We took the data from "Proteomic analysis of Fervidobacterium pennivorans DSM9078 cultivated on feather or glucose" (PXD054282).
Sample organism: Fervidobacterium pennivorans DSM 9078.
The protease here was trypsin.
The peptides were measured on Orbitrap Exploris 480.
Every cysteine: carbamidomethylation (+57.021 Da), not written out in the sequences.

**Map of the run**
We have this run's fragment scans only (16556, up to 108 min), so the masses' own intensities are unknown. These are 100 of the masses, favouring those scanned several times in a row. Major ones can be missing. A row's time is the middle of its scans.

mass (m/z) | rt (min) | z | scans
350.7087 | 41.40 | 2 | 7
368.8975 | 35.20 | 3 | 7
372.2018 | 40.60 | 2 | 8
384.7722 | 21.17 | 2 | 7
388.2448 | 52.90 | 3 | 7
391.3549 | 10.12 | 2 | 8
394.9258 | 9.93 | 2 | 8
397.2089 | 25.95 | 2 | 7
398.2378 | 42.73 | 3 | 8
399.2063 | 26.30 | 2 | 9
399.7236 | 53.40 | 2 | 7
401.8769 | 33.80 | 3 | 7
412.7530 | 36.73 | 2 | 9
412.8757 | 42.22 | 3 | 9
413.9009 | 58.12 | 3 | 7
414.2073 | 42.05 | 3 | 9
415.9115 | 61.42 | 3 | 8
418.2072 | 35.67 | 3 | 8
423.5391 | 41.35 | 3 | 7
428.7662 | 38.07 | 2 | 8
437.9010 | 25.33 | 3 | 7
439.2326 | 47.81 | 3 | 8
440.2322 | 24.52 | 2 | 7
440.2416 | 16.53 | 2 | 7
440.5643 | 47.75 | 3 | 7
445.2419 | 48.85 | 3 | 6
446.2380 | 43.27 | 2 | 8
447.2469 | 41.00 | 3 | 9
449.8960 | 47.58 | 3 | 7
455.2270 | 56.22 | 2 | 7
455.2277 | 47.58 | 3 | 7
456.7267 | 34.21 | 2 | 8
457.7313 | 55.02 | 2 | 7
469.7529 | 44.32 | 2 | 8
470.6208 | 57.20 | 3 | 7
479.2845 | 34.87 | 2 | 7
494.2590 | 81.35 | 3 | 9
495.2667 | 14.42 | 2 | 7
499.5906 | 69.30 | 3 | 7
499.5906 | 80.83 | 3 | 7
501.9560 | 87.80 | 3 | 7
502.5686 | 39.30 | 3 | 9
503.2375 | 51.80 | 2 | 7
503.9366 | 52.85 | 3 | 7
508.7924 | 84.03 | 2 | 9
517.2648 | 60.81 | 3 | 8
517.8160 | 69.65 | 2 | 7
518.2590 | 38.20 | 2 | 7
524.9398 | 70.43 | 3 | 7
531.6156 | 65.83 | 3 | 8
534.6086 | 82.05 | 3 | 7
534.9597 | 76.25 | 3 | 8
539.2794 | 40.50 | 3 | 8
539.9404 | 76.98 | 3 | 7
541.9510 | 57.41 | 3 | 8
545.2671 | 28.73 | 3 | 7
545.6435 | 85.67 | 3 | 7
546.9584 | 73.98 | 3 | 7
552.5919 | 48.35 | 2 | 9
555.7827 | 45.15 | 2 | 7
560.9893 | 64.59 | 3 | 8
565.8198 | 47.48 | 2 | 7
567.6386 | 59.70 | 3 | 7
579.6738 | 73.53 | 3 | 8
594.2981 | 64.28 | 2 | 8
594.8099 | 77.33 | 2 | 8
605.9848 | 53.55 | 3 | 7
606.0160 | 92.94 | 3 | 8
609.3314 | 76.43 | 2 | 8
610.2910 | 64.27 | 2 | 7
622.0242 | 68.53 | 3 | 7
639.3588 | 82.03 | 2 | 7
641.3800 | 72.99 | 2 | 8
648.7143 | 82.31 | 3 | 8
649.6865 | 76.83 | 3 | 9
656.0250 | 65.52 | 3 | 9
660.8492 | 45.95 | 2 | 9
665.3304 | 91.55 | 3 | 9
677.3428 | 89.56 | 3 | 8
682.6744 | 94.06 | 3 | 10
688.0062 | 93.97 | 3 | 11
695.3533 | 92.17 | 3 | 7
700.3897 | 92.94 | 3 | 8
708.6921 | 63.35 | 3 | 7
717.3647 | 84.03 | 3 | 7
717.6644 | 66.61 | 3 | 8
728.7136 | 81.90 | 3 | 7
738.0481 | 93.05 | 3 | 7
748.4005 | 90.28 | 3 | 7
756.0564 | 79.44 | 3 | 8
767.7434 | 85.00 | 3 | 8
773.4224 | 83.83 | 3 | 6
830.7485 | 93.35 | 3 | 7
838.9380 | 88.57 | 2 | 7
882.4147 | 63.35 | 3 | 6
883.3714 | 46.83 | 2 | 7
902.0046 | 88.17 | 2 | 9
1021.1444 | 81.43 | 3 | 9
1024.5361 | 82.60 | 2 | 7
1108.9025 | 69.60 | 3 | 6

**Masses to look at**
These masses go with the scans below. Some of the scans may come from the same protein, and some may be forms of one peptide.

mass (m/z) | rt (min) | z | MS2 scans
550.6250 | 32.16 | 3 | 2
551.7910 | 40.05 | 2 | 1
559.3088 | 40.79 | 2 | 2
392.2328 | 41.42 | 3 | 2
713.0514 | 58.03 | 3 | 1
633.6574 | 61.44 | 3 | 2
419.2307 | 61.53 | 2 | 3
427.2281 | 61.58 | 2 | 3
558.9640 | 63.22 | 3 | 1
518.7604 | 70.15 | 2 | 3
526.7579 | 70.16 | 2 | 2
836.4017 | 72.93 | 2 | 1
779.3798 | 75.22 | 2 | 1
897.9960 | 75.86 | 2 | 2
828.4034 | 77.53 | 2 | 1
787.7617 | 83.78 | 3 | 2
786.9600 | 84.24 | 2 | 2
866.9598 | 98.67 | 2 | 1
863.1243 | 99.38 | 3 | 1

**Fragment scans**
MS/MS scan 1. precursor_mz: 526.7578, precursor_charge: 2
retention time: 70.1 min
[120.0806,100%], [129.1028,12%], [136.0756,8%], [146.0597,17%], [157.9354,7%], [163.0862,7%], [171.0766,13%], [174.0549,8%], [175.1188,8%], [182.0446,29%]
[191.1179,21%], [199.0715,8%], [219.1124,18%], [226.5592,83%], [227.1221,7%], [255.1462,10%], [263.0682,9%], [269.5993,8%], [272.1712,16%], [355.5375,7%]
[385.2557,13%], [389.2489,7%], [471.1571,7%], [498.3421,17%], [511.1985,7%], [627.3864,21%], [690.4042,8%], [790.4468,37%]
Candidate peptides:
1) DM[+15.9949]YEILPR, almost certain, 99%
From: Nucleotide-binding protein (Ferpe_2002, H9UEV7)
Interpreted peaks: y1 +R 175.1188, y2 +P 272.1712, y3 +L 385.2557, y4 +I 498.3421, y5 +E 627.3864, y6 +Y 790.4468, b2 +DM[+15.9949] 263.0682, y2-17 255.1462, b2-64 199.0715, imm Y 136.0756

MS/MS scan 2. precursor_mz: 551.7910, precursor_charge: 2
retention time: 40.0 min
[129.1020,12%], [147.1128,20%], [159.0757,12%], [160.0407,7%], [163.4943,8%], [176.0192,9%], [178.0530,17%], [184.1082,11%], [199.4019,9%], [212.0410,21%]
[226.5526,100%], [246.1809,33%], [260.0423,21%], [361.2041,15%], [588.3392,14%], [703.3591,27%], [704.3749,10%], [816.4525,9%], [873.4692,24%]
Candidate peptides:
1) AGTGLDNIDVK, almost certain, 99%
From: Phosphoglycerate dehydrogenase-like oxidoreductase (Ferpe_0341, H9UAD9)
Interpreted peaks: y1 +K 147.1128, y2 +V 246.1809, y3 +D 361.2041, y5 +NI 588.3392, y6 +D 703.3591, y7 +L 816.4525, y8 +G 873.4692, y1-18 129.1020

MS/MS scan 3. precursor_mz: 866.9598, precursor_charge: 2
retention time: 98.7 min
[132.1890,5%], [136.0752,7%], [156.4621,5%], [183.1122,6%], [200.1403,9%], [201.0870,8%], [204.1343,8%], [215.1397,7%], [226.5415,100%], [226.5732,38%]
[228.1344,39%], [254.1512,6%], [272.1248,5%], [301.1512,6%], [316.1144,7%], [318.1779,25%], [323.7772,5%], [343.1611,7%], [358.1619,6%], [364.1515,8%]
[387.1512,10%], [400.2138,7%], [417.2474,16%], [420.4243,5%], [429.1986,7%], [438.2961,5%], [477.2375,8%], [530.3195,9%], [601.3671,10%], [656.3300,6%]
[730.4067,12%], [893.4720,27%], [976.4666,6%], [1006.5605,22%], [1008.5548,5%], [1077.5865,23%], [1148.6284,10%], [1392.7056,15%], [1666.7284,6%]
Candidate peptides:
1) GGIIDEAALYEALVNGK, almost certain, 99%
From: Phosphoglycerate dehydrogenase-like oxidoreductase (Ferpe_0341, H9UAD9)
Interpreted peaks: y2 +GK 204.1343, y3 +N 318.1779, y4 +V 417.2474, y5 +L 530.3195, y6 +A 601.3671, y7 +E 730.4067, y8 +Y 893.4720, y9 +L 1006.5605, y10 +A 1077.5865, y11 +A 1148.6284, y13 +DE 1392.7056, b3 +GGI 228.1344, b7 656.3300, y3-17 301.1512, y4-17 400.2138, a3 200.1403, int EA 201.0870, int EAA 272.1248, int DEA 316.1144, int IDE 358.1619, int YEA 364.1515, int DEAA 387.1512, int IDEA 429.1986, int ALYE 477.2375, imm Y 136.0752

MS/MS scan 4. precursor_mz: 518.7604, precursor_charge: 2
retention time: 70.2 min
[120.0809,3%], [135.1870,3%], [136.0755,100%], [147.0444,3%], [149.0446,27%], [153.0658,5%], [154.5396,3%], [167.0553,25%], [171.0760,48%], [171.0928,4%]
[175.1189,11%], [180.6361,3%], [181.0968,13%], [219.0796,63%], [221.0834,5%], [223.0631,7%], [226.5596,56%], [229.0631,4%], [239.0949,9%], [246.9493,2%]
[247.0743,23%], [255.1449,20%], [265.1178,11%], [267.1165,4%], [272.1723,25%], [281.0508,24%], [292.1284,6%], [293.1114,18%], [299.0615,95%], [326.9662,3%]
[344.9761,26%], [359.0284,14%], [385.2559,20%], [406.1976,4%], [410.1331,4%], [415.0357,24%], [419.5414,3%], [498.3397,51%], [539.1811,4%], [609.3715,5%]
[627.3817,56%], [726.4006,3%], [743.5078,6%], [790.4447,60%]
Against scan 1, this peptide measures about 15.99 Da lighter. The peaks in common include scan 1's y1, y2, y3, y4, y5 and y6. Shifted by that mass: that scan's b2 to 247.0743.
Candidate peptides:
1) DMYEILPR, almost certain, 99%
From: Nucleotide-binding protein (Ferpe_2002, H9UEV7)
Interpreted peaks: y1 +R 175.1189, y2 +P 272.1723, y3 +L 385.2559, y4 +I 498.3397, y5 +E 627.3817, y6 +Y 790.4447, b2 +DM 247.0743, b4 +YE 539.1811, y2-17 255.1449, y5-18 609.3715, b2-18 229.0631, a2 219.0796, int YE-28 265.1178, int YE 293.1114, int YEI 406.1976, imm Y 136.0755

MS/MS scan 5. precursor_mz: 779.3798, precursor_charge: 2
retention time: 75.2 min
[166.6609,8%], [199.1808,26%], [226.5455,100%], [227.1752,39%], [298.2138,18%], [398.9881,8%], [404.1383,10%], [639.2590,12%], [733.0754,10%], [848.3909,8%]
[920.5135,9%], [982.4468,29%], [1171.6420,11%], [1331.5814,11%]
Candidate peptides:
1) ILAYDPFVKETDM[+15.9949], highly likely, 90%
From: Phosphoglycerate dehydrogenase-like oxidoreductase (Ferpe_0341, H9UAD9)
Interpreted peaks: y5 639.2590, y8 +PFV 982.4468, y11 +AYD 1331.5814, b2 +IL 227.1752, b3 +A 298.2138, a2 199.1808

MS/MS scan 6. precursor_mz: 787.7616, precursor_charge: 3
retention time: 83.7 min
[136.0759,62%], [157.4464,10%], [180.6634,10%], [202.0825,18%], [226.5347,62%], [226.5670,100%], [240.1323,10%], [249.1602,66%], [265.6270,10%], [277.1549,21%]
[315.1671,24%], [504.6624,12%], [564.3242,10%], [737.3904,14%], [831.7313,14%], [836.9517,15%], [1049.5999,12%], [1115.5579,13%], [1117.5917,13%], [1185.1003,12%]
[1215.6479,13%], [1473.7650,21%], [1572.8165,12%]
Candidate peptides:
1) YLSNLVVVTGTVSSVEKYQFK, about even, 60%
From: Nucleotide-binding protein (Ferpe_2002, H9UEV7), if the peptide is right
Interpreted peaks: y9 1115.5579, y13 1473.7650, y13(2+) 737.3904, y14 +V 1572.8165, b2 +YL 277.1549, a2 249.1602, int LSN 315.1671, imm Y 136.0759

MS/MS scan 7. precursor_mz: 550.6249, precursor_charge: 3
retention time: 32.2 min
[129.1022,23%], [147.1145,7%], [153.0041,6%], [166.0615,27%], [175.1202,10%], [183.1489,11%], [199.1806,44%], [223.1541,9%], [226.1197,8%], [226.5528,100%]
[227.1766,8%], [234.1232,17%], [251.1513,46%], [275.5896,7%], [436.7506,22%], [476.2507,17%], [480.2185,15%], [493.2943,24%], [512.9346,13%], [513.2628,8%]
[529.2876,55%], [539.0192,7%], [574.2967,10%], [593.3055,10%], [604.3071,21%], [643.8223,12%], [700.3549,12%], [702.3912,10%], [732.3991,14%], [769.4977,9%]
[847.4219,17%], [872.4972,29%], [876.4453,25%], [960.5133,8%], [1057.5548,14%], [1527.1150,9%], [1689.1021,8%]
Candidate peptides:
1) IHINDPLDKQATER, almost certain, 99%
From: Phosphoglycerate dehydrogenase-like oxidoreductase (Ferpe_0341, H9UAD9)
Interpreted peaks: y1 +R 175.1202, y4 +ATE 476.2507, y5 +Q 604.3071, y6 +K 732.3991, y7 +D 847.4219, y8 +L 960.5133, y9 +P 1057.5548, y9(2+) 529.2876, y11(2+) +ND 643.8223, y12(2+) +I 700.3549, y13(3+) +H 512.9346, b2 +IH 251.1513, b5 +IND 593.3055, a2 223.1541, int HIND 480.2185

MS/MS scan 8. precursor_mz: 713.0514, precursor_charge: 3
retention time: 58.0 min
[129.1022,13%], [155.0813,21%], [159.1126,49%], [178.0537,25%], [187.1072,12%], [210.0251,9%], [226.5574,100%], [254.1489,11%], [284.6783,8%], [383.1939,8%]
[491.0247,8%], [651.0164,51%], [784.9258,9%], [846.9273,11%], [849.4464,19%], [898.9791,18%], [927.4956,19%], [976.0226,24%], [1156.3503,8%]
Candidate peptides:
1) SVPGVELTSEHLEKEELLK, highly likely, 90%
From: Phosphoglycerate dehydrogenase-like oxidoreductase (Ferpe_0341, H9UAD9)
Interpreted peaks: y13(2+) 784.9258, y14(2+) +E 849.4464, y15(2+) +V 898.9791, y16(2+) +G 927.4956, y17(2+) +P 976.0226, y17(3+) 651.0164, b2 +SV 187.1072, y1-18 129.1022, a2 159.1126, int VPG 254.1489, int PGVE 383.1939

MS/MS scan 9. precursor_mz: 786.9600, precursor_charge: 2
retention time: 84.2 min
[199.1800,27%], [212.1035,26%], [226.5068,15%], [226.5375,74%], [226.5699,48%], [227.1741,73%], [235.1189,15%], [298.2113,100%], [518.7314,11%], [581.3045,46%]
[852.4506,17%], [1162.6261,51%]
Candidate peptides:
1) LLALPNVVATPHIGAS, highly likely, 90%
From: Phosphoglycerate dehydrogenase-like oxidoreductase (Ferpe_0341, H9UAD9)
Interpreted peaks: y6 581.3045, y9 +VAT 852.4506, y12 +PNV 1162.6261, b2 +LL 227.1741, b3 +A 298.2113, a2 199.1800, int PN 212.1035, int PH 235.1189

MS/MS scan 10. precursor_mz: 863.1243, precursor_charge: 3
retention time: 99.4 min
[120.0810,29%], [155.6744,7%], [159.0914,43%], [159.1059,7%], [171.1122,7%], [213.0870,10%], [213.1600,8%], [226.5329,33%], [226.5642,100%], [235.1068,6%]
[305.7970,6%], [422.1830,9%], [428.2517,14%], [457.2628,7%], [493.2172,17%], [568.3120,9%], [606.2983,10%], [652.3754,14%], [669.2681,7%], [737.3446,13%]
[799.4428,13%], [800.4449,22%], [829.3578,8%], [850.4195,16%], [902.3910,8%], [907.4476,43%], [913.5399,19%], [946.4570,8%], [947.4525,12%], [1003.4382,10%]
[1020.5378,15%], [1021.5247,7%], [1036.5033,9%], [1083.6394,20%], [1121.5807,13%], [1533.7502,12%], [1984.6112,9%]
Candidate peptides:
1) VINTPGANSISVAELTIGLMIACSR, highly likely, 90%
From: Phosphoglycerate dehydrogenase-like oxidoreductase (Ferpe_0341, H9UAD9)
Interpreted peaks: y3 +CSR 422.1830, y4 +A 493.2172, y5 +I 606.2983, y6 +M 737.3446, y7 +L 850.4195, y8 +G 907.4476, y9 +I 1020.5378, y10 +T 1121.5807, b2 +VI 213.1600, b4 +NT 428.2517, int ELTI 457.2628

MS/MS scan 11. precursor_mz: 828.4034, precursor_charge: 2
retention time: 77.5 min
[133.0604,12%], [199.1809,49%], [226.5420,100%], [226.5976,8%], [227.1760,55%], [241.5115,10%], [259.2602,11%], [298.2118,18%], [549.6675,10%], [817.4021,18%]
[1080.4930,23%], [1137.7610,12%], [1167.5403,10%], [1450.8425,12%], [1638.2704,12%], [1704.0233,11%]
Relative to scan 5, this peptide measures about 98.05 Da heavier. Recurring here: that scan's b2 and b3. Shifted by that mass: that scan's y8 to 1080.4930 (y9 here).
Candidate peptides:
1) ILAYDPFVKETDMN, highly likely, 90%
From: Phosphoglycerate dehydrogenase-like oxidoreductase (Ferpe_0341, H9UAD9)
Interpreted peaks: y1 +N 133.0604, y9 1080.4930, b2 +IL 227.1760, b3 +A 298.2118, a2 199.1809

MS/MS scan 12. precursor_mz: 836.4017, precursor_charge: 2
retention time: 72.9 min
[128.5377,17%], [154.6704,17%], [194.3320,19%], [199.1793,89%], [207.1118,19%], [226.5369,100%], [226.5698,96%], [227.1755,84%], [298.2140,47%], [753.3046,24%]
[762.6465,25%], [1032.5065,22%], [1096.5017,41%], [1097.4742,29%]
Compared with scan 11, the neutral mass is about 16.00 Da heavier. The peaks in common include scan 11's b2 and b3. Moved by the same mass: scan 11's y9 to 1096.5017.
Candidate peptides:
1) ILAYDPFVKETDM[+15.9949]N, highly likely, 90%
From: Phosphoglycerate dehydrogenase-like oxidoreductase (Ferpe_0341, H9UAD9)
Interpreted peaks: y6 753.3046, y9 +PFV 1096.5017, b2 +IL 227.1755, b3 +A 298.2140, y9-64 1032.5065, a2 199.1793

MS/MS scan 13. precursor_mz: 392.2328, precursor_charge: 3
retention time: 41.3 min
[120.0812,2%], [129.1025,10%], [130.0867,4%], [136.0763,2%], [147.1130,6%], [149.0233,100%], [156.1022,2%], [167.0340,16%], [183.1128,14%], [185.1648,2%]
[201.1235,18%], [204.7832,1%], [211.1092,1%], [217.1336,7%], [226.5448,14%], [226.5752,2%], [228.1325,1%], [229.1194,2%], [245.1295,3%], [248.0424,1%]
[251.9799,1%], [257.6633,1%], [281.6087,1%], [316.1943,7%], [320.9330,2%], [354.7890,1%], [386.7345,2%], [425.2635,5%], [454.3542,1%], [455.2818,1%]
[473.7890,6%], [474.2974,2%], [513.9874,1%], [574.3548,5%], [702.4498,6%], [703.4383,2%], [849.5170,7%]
Candidate peptides:
1) EVPFKVNTLK, almost certain, 99%
From: Nucleotide-binding protein (Ferpe_2002, H9UEV7)
Interpreted peaks: y1 +K 147.1130, y5 574.3548, y6 +K 702.4498, y7 +F 849.5170, y7(2+) 425.2635, y8(2+) +P 473.7890, y8(3+) 316.1943, b2 +EV 229.1194, y1-18 129.1025, y1-17 130.0867, b2-18 211.1092, a2 201.1235, imm F 120.0812

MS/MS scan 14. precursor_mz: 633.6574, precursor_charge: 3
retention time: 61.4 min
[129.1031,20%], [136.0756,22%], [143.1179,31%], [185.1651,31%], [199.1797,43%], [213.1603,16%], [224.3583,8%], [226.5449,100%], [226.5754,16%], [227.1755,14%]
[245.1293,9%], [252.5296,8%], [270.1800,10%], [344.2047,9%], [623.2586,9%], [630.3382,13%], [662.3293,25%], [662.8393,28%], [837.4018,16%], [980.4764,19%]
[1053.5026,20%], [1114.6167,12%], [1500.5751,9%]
Candidate peptides:
1) ILAYDPFVKETDM[+15.9949]NVK, about even, 60%
From: Phosphoglycerate dehydrogenase-like oxidoreductase (Ferpe_0341, H9UAD9), if the peptide is right
Interpreted peaks: y8 980.4764, y11(2+) +PFV 662.3293, b2 +IL 227.1755, y1-18 129.1031, b11-18(2+) 630.3382, a2 199.1797, imm Y 136.0756

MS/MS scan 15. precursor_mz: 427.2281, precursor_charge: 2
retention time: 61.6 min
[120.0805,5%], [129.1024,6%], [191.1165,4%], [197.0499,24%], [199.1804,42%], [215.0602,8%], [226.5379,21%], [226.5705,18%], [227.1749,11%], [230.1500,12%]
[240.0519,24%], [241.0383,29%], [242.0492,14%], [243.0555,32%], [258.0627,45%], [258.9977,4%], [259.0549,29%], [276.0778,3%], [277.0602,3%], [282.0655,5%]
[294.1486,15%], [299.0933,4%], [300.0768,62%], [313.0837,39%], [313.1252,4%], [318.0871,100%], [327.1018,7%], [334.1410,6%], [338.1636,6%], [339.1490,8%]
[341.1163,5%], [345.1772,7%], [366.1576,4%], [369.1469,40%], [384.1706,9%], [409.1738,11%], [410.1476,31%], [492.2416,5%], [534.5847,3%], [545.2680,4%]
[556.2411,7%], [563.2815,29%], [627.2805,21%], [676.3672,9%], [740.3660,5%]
Candidate peptides:
1) LLAFDM[+15.9949]K, almost certain, 99%
From: Phosphoglycerate dehydrogenase-like oxidoreductase (Ferpe_0341, H9UAD9)
Interpreted peaks: y2 +M[+15.9949]K 294.1486, y3 +D 409.1738, y4 +F 556.2411, y5 +A 627.2805, y6 +L 740.3660, b2 +LL 227.1749, y1-18 129.1024, y2-64 230.1500, y3-64 345.1772, y4-64 492.2416, y5-64 563.2815, y6-64 676.3672, a2 199.1804, imm F 120.0805

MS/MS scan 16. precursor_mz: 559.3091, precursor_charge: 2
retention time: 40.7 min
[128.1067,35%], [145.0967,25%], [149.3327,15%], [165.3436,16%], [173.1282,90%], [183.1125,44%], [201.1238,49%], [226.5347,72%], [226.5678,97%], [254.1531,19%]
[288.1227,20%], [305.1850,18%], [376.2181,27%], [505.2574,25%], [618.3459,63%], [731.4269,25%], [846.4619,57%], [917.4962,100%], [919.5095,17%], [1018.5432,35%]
Candidate peptides:
1) VTADIIEAGTK, almost certain, 99%
From: Phosphoglycerate dehydrogenase-like oxidoreductase (Ferpe_0341, H9UAD9)
Interpreted peaks: y3 +GTK 305.1850, y4 +A 376.2181, y5 +E 505.2574, y6 +I 618.3459, y7 +I 731.4269, y8 +D 846.4619, y9 +A 917.4962, y10 +T 1018.5432, b2 +VT 201.1238, b2-18 183.1125, b3-18 254.1531, a2 173.1282

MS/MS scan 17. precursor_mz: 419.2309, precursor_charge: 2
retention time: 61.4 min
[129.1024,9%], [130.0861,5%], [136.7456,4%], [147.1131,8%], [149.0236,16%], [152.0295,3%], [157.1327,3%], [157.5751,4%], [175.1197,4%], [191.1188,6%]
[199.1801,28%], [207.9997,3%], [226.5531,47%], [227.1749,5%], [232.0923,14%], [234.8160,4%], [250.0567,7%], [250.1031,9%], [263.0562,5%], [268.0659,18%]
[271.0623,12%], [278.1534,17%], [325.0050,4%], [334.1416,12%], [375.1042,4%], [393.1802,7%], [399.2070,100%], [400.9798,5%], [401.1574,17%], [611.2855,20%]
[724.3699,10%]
Compared with scan 15, this peptide measures about 15.99 Da lighter. Shared peaks include scan 15's b2. Shifted by that mass: scan 15's y2 to 278.1534, y3 to 393.1802, y5 to 611.2855, y6 to 724.3699.
Candidate peptides:
1) LLAFDMK, almost certain, 98%
From: Phosphoglycerate dehydrogenase-like oxidoreductase (Ferpe_0341, H9UAD9)
Interpreted peaks: y1 +K 147.1131, y2 +M 278.1534, y3 +D 393.1802, y5 +AF 611.2855, y6 +L 724.3699, b2 +LL 227.1749, y1-18 129.1024, y1-17 130.0861, a2 199.1801, int AFD 334.1416

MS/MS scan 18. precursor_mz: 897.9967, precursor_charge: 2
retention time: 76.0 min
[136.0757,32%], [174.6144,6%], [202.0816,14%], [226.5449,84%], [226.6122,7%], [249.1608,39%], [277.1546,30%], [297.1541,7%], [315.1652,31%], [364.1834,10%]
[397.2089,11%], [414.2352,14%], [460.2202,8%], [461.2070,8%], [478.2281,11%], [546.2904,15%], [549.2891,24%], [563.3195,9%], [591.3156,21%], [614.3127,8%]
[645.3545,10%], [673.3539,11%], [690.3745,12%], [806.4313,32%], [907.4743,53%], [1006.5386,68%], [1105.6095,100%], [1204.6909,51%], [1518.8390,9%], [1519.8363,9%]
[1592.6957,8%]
Candidate peptides:
1) YLSNLVVVTGTVSSVEK, almost certain, 99%
From: Nucleotide-binding protein (Ferpe_2002, H9UEV7)
Interpreted peaks: y5 549.2891, y8 +GTV 806.4313, y9 +T 907.4743, y10 +V 1006.5386, y11 +V 1105.6095, y12 +V 1204.6909, y15 +SNL 1518.8390, b2 +YL 277.1546, b3 +S 364.1834, b4 +N 478.2281, b5 +L 591.3156, b6 +V 690.3745, b15 1519.8363, b4-18 460.2202, b4-17 461.2070, b6-17 673.3539, a2 249.1608, a5 563.3195, int SN 202.0816, int LSN-18 297.1541, int LSN 315.1652, int SNLV 414.2352, imm Y 136.0757

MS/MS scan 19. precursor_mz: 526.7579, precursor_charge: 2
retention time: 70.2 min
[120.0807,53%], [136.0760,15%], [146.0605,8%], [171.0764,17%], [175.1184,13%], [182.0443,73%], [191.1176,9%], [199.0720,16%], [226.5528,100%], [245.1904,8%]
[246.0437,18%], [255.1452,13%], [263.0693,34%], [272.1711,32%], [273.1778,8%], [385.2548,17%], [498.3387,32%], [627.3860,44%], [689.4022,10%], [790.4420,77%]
The same precursor as scan 1 and at about the same time. Recurring here: scan 1's b2, y1, y2, y3, y4, y5 and y6.
Candidate peptides:
1) DM[+15.9949]YEILPR, almost certain, 99%
From: Nucleotide-binding protein (Ferpe_2002, H9UEV7)
Interpreted peaks: y1 +R 175.1184, y2 +P 272.1711, y3 +L 385.2548, y4 +I 498.3387, y5 +E 627.3860, y6 +Y 790.4420, b2 +DM[+15.9949] 263.0693, y2-17 255.1452, b2-64 199.0720, imm Y 136.0760

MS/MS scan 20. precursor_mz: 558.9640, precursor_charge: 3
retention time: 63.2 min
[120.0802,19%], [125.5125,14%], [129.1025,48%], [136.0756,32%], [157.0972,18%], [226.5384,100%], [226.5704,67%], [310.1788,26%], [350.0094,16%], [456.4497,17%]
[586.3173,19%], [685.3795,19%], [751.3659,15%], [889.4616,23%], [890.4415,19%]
Candidate peptides:
1) VGDKVSVTGVM[+15.9949]YLYK, highly likely, 90%
From: Nucleotide-binding protein (Ferpe_2002, H9UEV7)
Interpreted peaks: y2 +YK 310.1788, y7 889.4616, b2 +VG 157.0972, b6 586.3173, b7 +V 685.3795, a2 129.1025, imm Y 136.0756

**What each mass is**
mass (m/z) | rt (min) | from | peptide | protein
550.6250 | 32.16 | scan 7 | IHINDPLDKQATER | Phosphoglycerate dehydrogenase-like oxidoreductase (H9UAD9)
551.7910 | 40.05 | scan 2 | AGTGLDNIDVK | Phosphoglycerate dehydrogenase-like oxidoreductase (H9UAD9)
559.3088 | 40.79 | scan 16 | VTADIIEAGTK | Phosphoglycerate dehydrogenase-like oxidoreductase (H9UAD9)
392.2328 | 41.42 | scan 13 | EVPFKVNTLK | Nucleotide-binding protein (H9UEV7)
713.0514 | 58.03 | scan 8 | SVPGVELTSEHLEKEELLK | Phosphoglycerate dehydrogenase-like oxidoreductase (H9UAD9)
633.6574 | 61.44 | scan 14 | ILAYDPFVKETDM[+15.9949]NVK (uncertain) | Phosphoglycerate dehydrogenase-like oxidoreductase (H9UAD9), if the peptide is right
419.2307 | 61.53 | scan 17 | LLAFDMK | Phosphoglycerate dehydrogenase-like oxidoreductase (H9UAD9)
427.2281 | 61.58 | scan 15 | LLAFDM[+15.9949]K | Phosphoglycerate dehydrogenase-like oxidoreductase (H9UAD9)
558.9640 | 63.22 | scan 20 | VGDKVSVTGVM[+15.9949]YLYK | Nucleotide-binding protein (H9UEV7)
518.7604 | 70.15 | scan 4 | DMYEILPR | Nucleotide-binding protein (H9UEV7)
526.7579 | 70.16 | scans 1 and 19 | DM[+15.9949]YEILPR | Nucleotide-binding protein (H9UEV7)
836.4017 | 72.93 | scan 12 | ILAYDPFVKETDM[+15.9949]N | Phosphoglycerate dehydrogenase-like oxidoreductase (H9UAD9)
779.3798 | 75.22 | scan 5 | ILAYDPFVKETDM[+15.9949] | Phosphoglycerate dehydrogenase-like oxidoreductase (H9UAD9)
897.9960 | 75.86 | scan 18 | YLSNLVVVTGTVSSVEK | Nucleotide-binding protein (H9UEV7)
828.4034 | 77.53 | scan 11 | ILAYDPFVKETDMN | Phosphoglycerate dehydrogenase-like oxidoreductase (H9UAD9)
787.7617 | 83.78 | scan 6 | YLSNLVVVTGTVSSVEKYQFK (uncertain) | Nucleotide-binding protein (H9UEV7), if the peptide is right
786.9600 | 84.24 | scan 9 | LLALPNVVATPHIGAS | Phosphoglycerate dehydrogenase-like oxidoreductase (H9UAD9)
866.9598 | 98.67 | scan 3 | GGIIDEAALYEALVNGK | Phosphoglycerate dehydrogenase-like oxidoreductase (H9UAD9)
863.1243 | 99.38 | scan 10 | VINTPGANSISVAELTIGLMIACSR | Phosphoglycerate dehydrogenase-like oxidoreductase (H9UAD9)

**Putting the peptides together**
- Scans 1, 4, 13, 18, 19 and 20: 4 peptides of Nucleotide-binding protein (Ferpe_2002, H9UEV7). These scans cover residues 121-137 and 156-188 of its 196 residues. Scan 6 may belong here too.
- Scans 2, 3, 5, 7, 8, 9, 10, 11, 12, 15, 16 and 17: 10 peptides of Phosphoglycerate dehydrogenase-like oxidoreductase (Ferpe_0341, H9UAD9). These scans cover residues 3-16, 19-37, 53-63, 70-80, 89-113, 158-178, 228-244 and 266-281 of its 302 residues. Scan 14 may belong here too.